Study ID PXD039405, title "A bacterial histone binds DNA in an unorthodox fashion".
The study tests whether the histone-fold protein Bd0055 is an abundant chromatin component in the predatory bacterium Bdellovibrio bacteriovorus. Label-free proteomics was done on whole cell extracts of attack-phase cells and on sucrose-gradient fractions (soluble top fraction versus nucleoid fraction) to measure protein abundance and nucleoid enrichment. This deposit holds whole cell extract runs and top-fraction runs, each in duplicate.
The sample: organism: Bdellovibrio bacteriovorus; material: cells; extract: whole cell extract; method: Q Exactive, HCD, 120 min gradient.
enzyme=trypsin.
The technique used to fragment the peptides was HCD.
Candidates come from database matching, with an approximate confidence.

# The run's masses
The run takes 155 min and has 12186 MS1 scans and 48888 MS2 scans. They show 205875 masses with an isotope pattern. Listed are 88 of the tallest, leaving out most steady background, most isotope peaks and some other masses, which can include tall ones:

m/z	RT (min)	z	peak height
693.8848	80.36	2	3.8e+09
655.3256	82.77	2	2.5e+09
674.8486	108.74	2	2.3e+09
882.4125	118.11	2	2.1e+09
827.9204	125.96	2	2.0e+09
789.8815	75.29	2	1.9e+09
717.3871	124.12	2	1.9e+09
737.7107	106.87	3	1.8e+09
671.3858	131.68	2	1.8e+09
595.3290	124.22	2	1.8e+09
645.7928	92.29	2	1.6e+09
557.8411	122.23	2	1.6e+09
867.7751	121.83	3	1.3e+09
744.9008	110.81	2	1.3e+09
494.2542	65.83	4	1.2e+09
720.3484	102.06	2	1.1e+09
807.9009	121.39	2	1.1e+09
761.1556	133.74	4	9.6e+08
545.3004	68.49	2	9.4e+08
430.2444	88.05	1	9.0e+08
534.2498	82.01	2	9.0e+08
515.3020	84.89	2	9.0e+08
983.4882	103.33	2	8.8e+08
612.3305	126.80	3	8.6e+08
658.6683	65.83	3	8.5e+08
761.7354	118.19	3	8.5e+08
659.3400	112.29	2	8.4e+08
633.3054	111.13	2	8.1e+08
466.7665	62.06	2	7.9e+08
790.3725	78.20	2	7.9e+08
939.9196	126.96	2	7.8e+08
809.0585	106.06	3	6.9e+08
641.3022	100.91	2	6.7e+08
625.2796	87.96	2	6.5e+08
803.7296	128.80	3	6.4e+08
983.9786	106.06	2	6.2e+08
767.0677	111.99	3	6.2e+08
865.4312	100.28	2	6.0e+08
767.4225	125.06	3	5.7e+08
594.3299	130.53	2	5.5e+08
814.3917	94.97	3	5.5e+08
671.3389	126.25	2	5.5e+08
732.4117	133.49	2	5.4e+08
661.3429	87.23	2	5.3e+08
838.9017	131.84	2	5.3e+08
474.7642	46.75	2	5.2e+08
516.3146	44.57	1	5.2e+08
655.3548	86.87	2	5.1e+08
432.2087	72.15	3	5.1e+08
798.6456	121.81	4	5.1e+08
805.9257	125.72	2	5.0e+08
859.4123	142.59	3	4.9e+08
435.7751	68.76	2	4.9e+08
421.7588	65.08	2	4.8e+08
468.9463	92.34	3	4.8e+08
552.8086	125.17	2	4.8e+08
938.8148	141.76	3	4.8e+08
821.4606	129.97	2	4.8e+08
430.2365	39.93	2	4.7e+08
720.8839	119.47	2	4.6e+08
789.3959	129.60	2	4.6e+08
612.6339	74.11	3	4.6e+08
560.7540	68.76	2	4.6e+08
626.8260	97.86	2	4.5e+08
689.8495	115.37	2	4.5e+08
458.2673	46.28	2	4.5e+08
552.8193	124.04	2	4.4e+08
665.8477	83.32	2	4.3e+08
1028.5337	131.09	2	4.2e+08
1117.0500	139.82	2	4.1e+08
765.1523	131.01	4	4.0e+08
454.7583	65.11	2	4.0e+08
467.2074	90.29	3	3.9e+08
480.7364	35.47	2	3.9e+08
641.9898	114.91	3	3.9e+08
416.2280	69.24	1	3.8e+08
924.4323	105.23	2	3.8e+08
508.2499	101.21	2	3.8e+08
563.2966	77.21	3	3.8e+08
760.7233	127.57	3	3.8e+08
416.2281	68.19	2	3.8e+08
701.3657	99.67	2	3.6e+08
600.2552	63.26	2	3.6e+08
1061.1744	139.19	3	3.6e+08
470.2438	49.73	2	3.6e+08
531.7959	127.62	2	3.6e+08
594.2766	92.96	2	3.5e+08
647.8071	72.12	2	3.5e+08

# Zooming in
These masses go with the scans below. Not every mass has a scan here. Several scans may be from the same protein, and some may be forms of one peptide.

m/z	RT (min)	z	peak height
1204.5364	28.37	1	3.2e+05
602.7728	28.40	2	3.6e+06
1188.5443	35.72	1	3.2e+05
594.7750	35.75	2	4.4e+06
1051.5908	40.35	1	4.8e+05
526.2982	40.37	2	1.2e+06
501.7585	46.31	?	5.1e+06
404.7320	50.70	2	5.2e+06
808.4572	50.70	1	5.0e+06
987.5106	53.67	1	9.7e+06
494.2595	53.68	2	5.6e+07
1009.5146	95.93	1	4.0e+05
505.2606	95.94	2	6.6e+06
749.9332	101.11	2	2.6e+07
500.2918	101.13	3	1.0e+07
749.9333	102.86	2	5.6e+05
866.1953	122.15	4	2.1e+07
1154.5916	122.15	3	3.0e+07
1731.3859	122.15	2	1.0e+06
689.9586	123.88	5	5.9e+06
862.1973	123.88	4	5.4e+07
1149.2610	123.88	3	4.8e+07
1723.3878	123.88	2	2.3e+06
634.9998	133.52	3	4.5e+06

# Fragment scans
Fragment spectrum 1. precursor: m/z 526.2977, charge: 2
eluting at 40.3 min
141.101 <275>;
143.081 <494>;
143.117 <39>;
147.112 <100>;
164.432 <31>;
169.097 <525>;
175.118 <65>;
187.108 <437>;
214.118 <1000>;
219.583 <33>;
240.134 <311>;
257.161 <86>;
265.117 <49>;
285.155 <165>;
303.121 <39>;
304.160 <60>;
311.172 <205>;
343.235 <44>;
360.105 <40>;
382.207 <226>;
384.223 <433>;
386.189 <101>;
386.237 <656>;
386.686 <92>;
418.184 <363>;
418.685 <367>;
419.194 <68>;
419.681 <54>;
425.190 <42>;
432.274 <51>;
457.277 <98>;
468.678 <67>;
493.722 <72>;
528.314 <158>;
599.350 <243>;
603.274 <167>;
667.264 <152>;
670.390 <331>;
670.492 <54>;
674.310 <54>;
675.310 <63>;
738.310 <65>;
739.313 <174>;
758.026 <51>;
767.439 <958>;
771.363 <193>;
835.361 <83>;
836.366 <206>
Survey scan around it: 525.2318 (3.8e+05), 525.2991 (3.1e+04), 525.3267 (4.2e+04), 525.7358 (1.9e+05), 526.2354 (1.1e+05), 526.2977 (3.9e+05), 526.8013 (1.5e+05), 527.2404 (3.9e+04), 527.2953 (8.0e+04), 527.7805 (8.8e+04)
Identified fragments:
141.101	AP-CO internal
143.081	b2
147.112	y1
169.097	AP internal
214.118	b3
240.134	AAP internal
257.161	a4
285.155	b4
311.172	AAAP internal
382.207	b5
384.223	y9++
386.237	y4
457.277	y5
528.314	y6
599.350	y7
670.390	y8
767.439	y9
Peptide: AAAAPAAAAPAAK
Conf.: 0.99
From: Large ribosomal subunit protein bL25 (rplY, Q6MJR4)

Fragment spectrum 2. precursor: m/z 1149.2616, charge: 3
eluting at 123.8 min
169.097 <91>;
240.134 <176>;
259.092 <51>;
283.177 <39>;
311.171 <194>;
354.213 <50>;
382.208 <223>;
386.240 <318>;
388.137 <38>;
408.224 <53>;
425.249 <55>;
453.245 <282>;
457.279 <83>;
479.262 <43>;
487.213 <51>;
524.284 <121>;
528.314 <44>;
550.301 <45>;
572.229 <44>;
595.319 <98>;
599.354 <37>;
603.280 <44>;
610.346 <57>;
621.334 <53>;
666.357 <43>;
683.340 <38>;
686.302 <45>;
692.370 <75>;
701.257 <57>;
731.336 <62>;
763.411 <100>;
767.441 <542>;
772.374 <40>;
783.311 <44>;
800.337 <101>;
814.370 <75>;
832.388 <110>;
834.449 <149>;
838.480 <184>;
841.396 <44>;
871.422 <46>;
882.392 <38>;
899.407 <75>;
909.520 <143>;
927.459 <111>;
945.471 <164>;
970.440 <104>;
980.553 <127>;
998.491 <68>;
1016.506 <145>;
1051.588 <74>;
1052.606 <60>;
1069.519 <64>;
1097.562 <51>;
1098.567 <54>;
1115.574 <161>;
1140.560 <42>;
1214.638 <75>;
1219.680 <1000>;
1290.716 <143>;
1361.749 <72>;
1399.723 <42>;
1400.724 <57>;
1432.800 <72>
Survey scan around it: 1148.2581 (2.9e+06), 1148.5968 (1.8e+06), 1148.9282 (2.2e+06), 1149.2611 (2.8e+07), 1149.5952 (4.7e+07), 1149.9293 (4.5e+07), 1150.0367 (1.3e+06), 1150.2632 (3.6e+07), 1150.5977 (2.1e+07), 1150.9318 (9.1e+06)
Against scan 1, this peptide measures about 2394.18 Da heavier. The peaks in common include that scan's y4, y5, y6, y7 and y9.
Identified fragments:
169.097	AP internal
240.134	AAP internal
259.092	EE internal
311.171	AAAP internal
382.208	PAAAA internal
386.240	y4
388.137	EEE internal
453.245	PAAAAA internal
457.279	y5
479.262	PAAAAP internal
528.314	y6
599.354	y7
603.280	b6
610.346	y15++
731.336	b7
767.441	y9
814.370	b8-H2O
832.388	b8
838.480	y10
909.520	y11
927.459	b9-H2O
945.471	b9
980.553	y12
998.491	b10-H2O
1016.506	b10
1051.588	y13
1097.562	b11-H2O
1098.567	b11-H2O M+1
1115.574	b11
1214.638	b12
1219.680	y15
1290.716	y16
1361.749	y17
1399.723	b14
1400.724	b14 M+1
1432.800	y18
Peptide: MITGAEQTIAVVNAQEEEVAAAPAAAAAPAAAAPAAK
Conf.: 0.99
From: Large ribosomal subunit protein bL25 (rplY, Q6MJR4)

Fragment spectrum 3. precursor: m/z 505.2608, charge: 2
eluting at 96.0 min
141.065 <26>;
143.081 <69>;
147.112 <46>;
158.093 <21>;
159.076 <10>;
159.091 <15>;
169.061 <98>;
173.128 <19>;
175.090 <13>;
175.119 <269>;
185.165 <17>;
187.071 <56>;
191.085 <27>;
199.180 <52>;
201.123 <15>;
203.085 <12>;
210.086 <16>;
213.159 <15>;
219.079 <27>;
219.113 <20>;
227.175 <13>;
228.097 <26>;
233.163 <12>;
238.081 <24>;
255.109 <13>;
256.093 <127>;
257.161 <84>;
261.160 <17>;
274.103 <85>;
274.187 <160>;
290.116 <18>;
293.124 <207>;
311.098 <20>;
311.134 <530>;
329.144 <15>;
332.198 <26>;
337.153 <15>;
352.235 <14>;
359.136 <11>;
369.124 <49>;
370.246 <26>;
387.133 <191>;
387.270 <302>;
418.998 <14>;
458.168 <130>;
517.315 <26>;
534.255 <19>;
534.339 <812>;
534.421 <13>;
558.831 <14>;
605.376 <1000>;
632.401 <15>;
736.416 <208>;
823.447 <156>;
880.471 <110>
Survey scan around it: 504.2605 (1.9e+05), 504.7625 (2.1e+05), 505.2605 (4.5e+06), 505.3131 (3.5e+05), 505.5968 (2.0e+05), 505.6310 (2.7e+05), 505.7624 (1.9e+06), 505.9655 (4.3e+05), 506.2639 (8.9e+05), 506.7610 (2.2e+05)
Identified fragments:
158.093	y1-NH3
159.076	a2
169.061	b2-H2O
175.090	MA-CO internal
175.119	y1
185.165	LV-CO internal
187.071	b2
191.085	SM-CO internal
203.085	MA internal
213.159	LV internal
219.079	SM internal
219.113	AF internal
233.163	FL-CO internal
256.093	b3-H2O
257.161	y2-NH3
261.160	FL internal
274.103	b3
274.187	y2
290.116	SMA internal
332.198	AFL internal
370.246	y3-NH3
387.133	b4-H2O
387.270	y3
458.168	b5-H2O
517.315	y4-NH3
534.339	y4
605.376	y5
736.416	y6
823.447	y7
880.471	y8
Peptide: EGSMAFLVR
Conf.: 0.99
From: Putative K(+)-stimulated pyrophosphate-energized sodium pump (ppa, Q6MMC1)

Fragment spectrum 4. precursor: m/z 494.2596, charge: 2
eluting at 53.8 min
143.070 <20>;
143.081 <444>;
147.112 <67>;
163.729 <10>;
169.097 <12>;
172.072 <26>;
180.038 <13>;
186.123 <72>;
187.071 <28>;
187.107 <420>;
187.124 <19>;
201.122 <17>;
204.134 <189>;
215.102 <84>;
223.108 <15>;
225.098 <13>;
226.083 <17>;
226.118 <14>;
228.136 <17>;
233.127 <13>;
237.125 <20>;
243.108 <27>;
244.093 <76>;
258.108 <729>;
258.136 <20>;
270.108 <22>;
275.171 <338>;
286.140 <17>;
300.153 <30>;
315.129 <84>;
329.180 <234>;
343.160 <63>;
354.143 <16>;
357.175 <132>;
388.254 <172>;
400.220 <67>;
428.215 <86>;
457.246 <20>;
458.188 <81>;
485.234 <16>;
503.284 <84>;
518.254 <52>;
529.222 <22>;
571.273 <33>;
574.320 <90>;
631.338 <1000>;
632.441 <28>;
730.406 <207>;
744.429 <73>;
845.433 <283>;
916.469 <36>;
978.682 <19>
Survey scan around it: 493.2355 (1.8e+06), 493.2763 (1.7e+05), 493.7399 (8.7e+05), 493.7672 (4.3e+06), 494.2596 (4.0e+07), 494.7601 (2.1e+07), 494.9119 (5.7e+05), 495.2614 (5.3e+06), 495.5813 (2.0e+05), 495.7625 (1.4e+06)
Identified fragments:
143.081	b2
147.112	y1
186.123	y2-H2O
187.071	AD internal
187.107	y2-NH3
204.134	y2
215.102	DV internal
244.093	GAD internal
258.108	b3
275.171	y3
286.140	ADV internal
300.153	ADI internal
329.180	a4
343.160	ADVG internal
357.175	b4
388.254	y4
485.234	b6
503.284	y5
574.320	y6
631.338	y7
730.406	y8
845.433	y9
916.469	y10
Peptide: AADVGADIAGK
Conf.: 0.99
From: Putative K(+)-stimulated pyrophosphate-energized sodium pump (ppa, Q6MMC1)

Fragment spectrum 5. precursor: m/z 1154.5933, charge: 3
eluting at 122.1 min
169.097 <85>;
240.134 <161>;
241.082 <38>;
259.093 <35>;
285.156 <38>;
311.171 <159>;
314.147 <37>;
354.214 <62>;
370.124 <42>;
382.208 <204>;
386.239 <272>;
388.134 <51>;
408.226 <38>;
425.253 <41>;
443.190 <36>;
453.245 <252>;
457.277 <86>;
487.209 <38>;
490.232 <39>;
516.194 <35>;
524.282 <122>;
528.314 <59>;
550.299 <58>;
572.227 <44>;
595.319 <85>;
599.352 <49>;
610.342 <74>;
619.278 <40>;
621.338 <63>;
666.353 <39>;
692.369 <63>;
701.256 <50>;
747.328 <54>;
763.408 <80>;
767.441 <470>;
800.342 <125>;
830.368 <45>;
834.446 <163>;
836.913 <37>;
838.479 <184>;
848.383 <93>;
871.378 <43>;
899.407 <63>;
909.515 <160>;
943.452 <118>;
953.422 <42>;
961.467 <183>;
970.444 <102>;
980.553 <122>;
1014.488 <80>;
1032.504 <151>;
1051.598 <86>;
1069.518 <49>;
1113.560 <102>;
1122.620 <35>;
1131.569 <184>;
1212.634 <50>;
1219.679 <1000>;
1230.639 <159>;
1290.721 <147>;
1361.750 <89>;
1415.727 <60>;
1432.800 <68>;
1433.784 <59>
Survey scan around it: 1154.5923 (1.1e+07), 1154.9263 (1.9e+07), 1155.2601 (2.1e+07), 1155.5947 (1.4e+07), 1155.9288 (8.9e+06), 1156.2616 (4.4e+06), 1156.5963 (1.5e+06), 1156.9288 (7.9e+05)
Relative to scan 2, this peptide measures about 16.00 Da heavier. Recurring here: scan 2's y11, y12, y13, y15, y15++, y16, y17 and y18. Shifted by that mass: scan 2's b6 to 619.278, b7 to 747.328, b8 to 848.383, b9 to 961.467, b10 to 1032.504.
Identified fragments:
169.097	AP internal
240.134	AAP internal
241.082	EE-H2O internal
259.093	EE internal
285.156	VNA internal
311.171	AAAP internal
314.147	NAQ internal
370.124	EEE-H2O internal
382.208	PAAAA internal
386.239	y4
388.134	EEE internal
443.190	NAQE internal
453.245	PAAAAA internal
457.277	y5
490.232	b5
516.194	QEEE internal
528.314	y6
599.352	y7
610.342	y15++
619.278	b6
747.328	b7
767.441	y9
830.368	b8-H2O
838.479	y10
848.383	b8
909.515	y11
943.452	b9-H2O
961.467	b9
980.553	y12
1014.488	b10-H2O
1032.504	b10
1051.598	y13
1113.560	b11-H2O
1122.620	y14
1131.569	b11
1212.634	b12-H2O
1219.679	y15
1230.639	b12
1290.721	y16
1361.750	y17
1415.727	b14
1432.800	y18
Peptide: M[Oxidation]ITGAEQTIAVVNAQEEEVAAAPAAAAAPAAAAPAAK
Conf.: 0.99
From: Large ribosomal subunit protein bL25 (rplY, Q6MJR4)

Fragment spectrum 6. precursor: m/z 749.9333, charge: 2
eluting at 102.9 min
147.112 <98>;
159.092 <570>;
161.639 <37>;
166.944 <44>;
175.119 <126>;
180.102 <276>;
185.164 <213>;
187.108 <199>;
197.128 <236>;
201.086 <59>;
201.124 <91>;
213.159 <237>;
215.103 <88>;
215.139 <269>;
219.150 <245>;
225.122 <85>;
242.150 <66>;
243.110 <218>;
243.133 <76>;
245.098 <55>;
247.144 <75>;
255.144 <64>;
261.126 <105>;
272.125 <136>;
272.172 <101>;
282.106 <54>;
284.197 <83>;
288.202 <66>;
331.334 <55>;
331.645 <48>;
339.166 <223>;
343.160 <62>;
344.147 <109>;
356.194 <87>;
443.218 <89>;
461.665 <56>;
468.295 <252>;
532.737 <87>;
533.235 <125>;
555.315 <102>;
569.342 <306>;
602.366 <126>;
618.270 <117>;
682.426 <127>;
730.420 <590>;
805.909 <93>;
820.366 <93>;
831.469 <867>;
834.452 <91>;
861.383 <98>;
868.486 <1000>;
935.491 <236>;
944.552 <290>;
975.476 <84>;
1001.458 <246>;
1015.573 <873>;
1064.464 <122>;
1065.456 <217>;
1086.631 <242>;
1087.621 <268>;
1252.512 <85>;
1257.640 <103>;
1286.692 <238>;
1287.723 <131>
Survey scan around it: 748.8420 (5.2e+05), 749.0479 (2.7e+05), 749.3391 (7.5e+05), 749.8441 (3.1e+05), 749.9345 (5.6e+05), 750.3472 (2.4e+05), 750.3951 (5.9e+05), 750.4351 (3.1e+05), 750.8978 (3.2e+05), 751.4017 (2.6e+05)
Identified fragments:
175.119	y1
185.164	a2
213.159	b2
272.125	AEA internal
284.197	b3
288.202	y2
343.160	AEAA internal
555.315	b6
602.366	y6
730.420	y8
831.469	y9
944.552	y10
1086.631	y12
1286.692	y14
Peptide: LVAEAALTGAGTGVIR
Conf.: 0.99
From: Putative K(+)-stimulated pyrophosphate-energized sodium pump (ppa, Q6MMC1)
Probable second peptide in the scan: EINQFGEITPVPR (2+), giving b2 243.133, y2 272.172, y4 468.295, y5 569.342, y6 682.426, y8 868.486

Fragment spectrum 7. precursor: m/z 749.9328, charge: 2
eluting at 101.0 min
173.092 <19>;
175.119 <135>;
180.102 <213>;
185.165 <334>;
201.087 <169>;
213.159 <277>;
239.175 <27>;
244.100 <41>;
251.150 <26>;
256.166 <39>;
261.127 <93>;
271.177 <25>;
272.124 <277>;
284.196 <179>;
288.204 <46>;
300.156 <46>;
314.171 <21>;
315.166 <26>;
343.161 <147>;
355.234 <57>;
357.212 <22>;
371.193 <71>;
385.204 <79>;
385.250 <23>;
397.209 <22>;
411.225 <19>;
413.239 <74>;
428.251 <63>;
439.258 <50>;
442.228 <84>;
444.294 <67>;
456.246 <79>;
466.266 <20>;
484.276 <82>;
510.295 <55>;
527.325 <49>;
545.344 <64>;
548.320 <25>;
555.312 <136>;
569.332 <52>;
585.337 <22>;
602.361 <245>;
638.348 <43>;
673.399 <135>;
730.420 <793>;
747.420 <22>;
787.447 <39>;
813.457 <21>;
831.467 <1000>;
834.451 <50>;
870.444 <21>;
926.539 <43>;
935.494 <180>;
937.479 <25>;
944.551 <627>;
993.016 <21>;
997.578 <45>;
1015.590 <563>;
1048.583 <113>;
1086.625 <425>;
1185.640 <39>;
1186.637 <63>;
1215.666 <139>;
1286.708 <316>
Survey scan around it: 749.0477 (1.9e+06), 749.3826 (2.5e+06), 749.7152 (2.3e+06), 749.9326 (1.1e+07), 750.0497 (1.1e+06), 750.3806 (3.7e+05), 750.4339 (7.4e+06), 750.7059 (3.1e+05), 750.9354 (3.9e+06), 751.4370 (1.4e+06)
The same precursor as scan 6, but 2 min earlier. Recurring here: that scan's y1, y2, y6, y8, y9, y10, y12 and y14.
Identified fragments:
173.092	AE-CO internal
175.119	y1
185.165	a2
201.087	AE internal
213.159	b2
256.166	AAL internal
271.177	y2-NH3
272.124	AEA internal
284.196	b3
288.204	y2
300.156	VAE internal
315.166	GTGV internal
343.161	AEAA internal
357.212	AALT internal
371.193	VAEA internal
413.239	b4
444.294	y4
466.266	b5-H2O
484.276	b5
527.325	y5-H2O
545.344	y5
555.312	b6
585.337	y6-NH3
602.361	y6
673.399	y7
730.420	y8
813.457	y9-H2O
831.467	y9
926.539	y10-H2O
944.551	y10
997.578	y11-H2O
1015.590	y11
1086.625	y12
1215.666	y13
1286.708	y14
Peptide: LVAEAALTGAGTGVIR
Conf.: 0.99
From: Putative K(+)-stimulated pyrophosphate-energized sodium pump (ppa, Q6MMC1)
Probable second peptide in the scan: LM[Oxidation]VEQGASDLHITSGAAPYLR (3+), giving b2 261.127, y4 548.320, y8 834.451, y9 935.494, y10 1048.583, y11 1185.640

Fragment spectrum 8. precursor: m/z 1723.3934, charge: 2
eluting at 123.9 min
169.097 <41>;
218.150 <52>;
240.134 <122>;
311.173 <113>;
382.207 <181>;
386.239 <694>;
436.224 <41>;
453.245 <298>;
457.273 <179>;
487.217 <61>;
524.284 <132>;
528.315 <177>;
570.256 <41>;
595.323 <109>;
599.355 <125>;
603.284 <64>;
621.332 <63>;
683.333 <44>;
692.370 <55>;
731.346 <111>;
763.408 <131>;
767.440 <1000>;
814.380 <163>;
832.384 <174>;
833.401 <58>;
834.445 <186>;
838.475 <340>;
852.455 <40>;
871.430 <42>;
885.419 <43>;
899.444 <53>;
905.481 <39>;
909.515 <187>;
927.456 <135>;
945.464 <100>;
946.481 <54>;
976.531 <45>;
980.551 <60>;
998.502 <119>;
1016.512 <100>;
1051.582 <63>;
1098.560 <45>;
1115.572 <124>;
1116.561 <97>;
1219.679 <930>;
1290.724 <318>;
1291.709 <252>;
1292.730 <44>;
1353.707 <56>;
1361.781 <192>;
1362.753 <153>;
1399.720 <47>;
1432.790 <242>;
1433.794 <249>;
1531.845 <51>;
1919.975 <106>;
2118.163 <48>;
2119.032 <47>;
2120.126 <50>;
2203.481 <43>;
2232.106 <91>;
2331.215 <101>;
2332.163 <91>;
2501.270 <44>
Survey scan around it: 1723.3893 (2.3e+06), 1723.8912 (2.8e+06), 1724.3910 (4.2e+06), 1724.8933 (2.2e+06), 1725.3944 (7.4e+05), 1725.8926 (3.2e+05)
Same neutral mass as scan 2, in a different charge state and at about the same time. Recurring here: that scan's y9, y10, y11, y12, y13, y15, y16 and y18.
Identified fragments:
169.097	AP internal
218.150	y2
240.134	AAP internal
311.173	AAAP internal
382.207	PAAAA internal
386.239	y4
453.245	PAAAAA internal
457.273	y5
528.315	y6
599.355	y7
603.284	b6
731.346	b7
767.440	y9
814.380	b8-H2O
832.384	b8
838.475	y10
909.515	y11
927.456	b9-H2O
945.464	b9
980.551	y12
998.502	b10-H2O
1016.512	b10
1051.582	y13
1098.560	b11-NH3
1115.572	b11
1116.561	y25++
1219.679	y15
1290.724	y16
1361.781	y17
1399.720	b14
1432.790	y18
1433.794	y18 M+1
1531.845	y19
2232.106	y25
2331.215	y26
2501.270	y28
Peptide: MITGAEQTIAVVNAQEEEVAAAPAAAAAPAAAAPAAK
Conf.: 0.99
From: Large ribosomal subunit protein bL25 (rplY, Q6MJR4)

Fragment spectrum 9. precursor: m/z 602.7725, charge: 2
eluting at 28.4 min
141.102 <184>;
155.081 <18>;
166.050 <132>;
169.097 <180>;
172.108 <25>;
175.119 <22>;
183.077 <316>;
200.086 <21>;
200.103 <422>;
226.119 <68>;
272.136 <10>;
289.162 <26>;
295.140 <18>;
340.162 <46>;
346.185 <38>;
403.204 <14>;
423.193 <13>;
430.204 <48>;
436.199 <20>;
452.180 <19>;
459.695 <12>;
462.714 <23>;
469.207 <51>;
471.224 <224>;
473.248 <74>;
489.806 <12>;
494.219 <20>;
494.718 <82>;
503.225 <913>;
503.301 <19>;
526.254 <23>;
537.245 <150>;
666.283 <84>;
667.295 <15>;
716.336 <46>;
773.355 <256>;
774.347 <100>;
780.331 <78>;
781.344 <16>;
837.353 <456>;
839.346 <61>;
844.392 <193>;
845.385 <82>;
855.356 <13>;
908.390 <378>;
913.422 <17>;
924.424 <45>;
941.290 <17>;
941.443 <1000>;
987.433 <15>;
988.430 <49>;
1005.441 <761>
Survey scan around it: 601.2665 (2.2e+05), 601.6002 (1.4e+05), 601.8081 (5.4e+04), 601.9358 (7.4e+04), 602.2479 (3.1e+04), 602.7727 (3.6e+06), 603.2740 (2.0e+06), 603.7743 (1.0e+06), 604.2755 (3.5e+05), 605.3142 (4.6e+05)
Identified fragments:
141.102	PA-CO internal
169.097	PA internal
172.108	a2
175.119	y1
183.077	b2-NH3
200.103	b2
226.119	QP internal
272.136	y2-NH3
289.162	y2
340.162	PAGN internal
436.199	y3
469.207	PAGNE internal
471.224	y9-CH4SO++
473.248	y4-CH4SO
494.219	y9-H2O++
503.225	y9++
537.245	y4
666.283	y5
716.336	y6-CH4SO
773.355	y7-CH4SO
780.331	y6
837.353	y7
844.392	y8-CH4SO
908.390	y8
941.443	y9-CH4SO
987.433	y9-H2O
1005.441	y9
Peptide: AQPAGNETM[Oxidation]NR
Conf.: 0.99
From: Putative K(+)-stimulated pyrophosphate-energized sodium pump (ppa, Q6MMC1)

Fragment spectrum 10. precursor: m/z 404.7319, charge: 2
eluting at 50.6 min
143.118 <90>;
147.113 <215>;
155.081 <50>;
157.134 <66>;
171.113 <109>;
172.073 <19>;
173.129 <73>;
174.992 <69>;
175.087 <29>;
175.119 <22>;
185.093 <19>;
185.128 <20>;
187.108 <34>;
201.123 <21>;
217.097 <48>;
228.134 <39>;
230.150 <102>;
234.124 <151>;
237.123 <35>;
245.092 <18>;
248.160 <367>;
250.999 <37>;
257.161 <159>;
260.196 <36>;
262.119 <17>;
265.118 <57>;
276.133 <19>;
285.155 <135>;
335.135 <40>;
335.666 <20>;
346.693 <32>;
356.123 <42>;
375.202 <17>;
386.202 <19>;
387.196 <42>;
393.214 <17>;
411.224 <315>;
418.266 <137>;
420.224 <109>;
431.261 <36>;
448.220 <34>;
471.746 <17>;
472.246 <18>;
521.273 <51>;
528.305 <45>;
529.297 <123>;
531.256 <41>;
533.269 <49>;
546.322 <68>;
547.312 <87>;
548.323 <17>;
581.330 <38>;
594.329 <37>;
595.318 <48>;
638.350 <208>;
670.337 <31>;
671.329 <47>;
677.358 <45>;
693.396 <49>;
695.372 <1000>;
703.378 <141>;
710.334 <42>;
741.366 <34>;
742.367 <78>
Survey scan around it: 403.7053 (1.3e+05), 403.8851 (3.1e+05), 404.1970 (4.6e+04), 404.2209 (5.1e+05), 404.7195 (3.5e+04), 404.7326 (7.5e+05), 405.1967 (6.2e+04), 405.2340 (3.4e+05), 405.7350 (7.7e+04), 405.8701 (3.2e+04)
Identified fragments:
143.118	a2
147.113	y1
171.113	b2
172.073	GGG internal
228.134	b3
230.150	y2-H2O
237.123	YT-CO internal
248.160	y2
257.161	a4
265.118	YT internal
285.155	b4
393.214	y3-H2O
411.224	y3
581.330	y5
638.350	y6
677.358	y7-H2O
695.372	y7
Peptide: IGGGIYTK
Conf.: 0.99
From: Putative K(+)-stimulated pyrophosphate-energized sodium pump (ppa, Q6MMC1)

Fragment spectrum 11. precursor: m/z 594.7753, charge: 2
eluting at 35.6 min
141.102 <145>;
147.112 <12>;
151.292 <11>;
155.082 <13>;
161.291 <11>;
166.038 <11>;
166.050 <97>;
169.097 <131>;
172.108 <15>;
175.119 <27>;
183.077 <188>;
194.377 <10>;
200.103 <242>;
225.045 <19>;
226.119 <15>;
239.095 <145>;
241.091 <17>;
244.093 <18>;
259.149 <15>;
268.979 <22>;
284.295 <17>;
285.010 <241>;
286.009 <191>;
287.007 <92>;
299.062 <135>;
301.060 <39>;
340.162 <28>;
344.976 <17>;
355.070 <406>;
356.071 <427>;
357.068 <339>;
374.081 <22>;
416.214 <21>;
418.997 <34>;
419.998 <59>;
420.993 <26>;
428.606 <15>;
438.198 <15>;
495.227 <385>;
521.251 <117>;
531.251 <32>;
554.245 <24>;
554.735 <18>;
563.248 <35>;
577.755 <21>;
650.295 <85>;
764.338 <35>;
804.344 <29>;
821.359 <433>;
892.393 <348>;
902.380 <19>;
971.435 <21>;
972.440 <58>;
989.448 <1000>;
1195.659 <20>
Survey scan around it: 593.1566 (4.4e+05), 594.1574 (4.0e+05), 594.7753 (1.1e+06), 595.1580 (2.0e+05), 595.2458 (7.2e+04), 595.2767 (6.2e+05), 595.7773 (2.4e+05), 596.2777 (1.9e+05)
Against scan 9, this peptide measures about 15.99 Da lighter. Shared peaks include that scan's b2 and y1. Shifted by that mass: scan 9's y4 to 521.251, y5 to 650.295, y6 to 764.338, y7 to 821.359, y8 to 892.393.
Identified fragments:
141.102	PA-CO internal
169.097	PA internal
172.108	a2
175.119	y1
183.077	b2-NH3
200.103	b2
226.119	QP internal
244.093	NE internal
340.162	PAGN internal
495.227	y9++
521.251	y4
650.295	y5
764.338	y6
821.359	y7
892.393	y8
971.435	y9-H2O
989.448	y9
Peptide: AQPAGNETMNR
Conf.: 0.99
From: Putative K(+)-stimulated pyrophosphate-energized sodium pump (ppa, Q6MMC1)

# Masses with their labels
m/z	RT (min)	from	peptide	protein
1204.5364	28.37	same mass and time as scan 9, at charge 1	AQPAGNETM[Oxidation]NR	ppa
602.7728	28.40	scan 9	AQPAGNETM[Oxidation]NR	ppa
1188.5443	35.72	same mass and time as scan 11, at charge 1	AQPAGNETMNR	ppa
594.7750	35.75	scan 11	AQPAGNETMNR	ppa
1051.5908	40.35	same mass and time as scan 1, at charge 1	AAAAPAAAAPAAK	rplY
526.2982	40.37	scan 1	AAAAPAAAAPAAK	rplY
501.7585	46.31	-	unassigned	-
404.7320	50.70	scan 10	IGGGIYTK	ppa
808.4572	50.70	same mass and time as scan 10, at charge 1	IGGGIYTK	ppa
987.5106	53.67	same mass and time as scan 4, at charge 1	AADVGADIAGK	ppa
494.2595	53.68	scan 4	AADVGADIAGK	ppa
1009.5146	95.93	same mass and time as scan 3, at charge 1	EGSMAFLVR	ppa
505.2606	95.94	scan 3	EGSMAFLVR	ppa
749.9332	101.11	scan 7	LVAEAALTGAGTGVIR	ppa
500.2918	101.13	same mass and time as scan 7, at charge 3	LVAEAALTGAGTGVIR	ppa
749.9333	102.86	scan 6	LVAEAALTGAGTGVIR	ppa
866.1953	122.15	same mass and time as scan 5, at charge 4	M[Oxidation]ITGAEQTIAVVNAQEEEVAAAPAAAAAPAAAAPAAK	rplY
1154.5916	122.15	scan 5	M[Oxidation]ITGAEQTIAVVNAQEEEVAAAPAAAAAPAAAAPAAK	rplY
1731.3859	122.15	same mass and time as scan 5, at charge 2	M[Oxidation]ITGAEQTIAVVNAQEEEVAAAPAAAAAPAAAAPAAK	rplY
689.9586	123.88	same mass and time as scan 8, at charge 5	MITGAEQTIAVVNAQEEEVAAAPAAAAAPAAAAPAAK	rplY
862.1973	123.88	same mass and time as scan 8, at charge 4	MITGAEQTIAVVNAQEEEVAAAPAAAAAPAAAAPAAK	rplY
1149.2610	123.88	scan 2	MITGAEQTIAVVNAQEEEVAAAPAAAAAPAAAAPAAK	rplY
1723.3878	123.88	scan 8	MITGAEQTIAVVNAQEEEVAAAPAAAAAPAAAAPAAK	rplY
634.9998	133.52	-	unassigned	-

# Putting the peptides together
- Scans 1, 2, 5 and 8: 2 peptides of Large ribosomal subunit protein bL25 (rplY, Q6MJR4). These scans cover residues 170-206 of its 212 residues.
- Scans 3, 4, 6, 7, 9, 10 and 11: 5 peptides of Putative K(+)-stimulated pyrophosphate-energized sodium pump (ppa, Q6MMC1). These scans cover residues 30-40, 47-55, 176-194 and 358-373 of its 688 residues.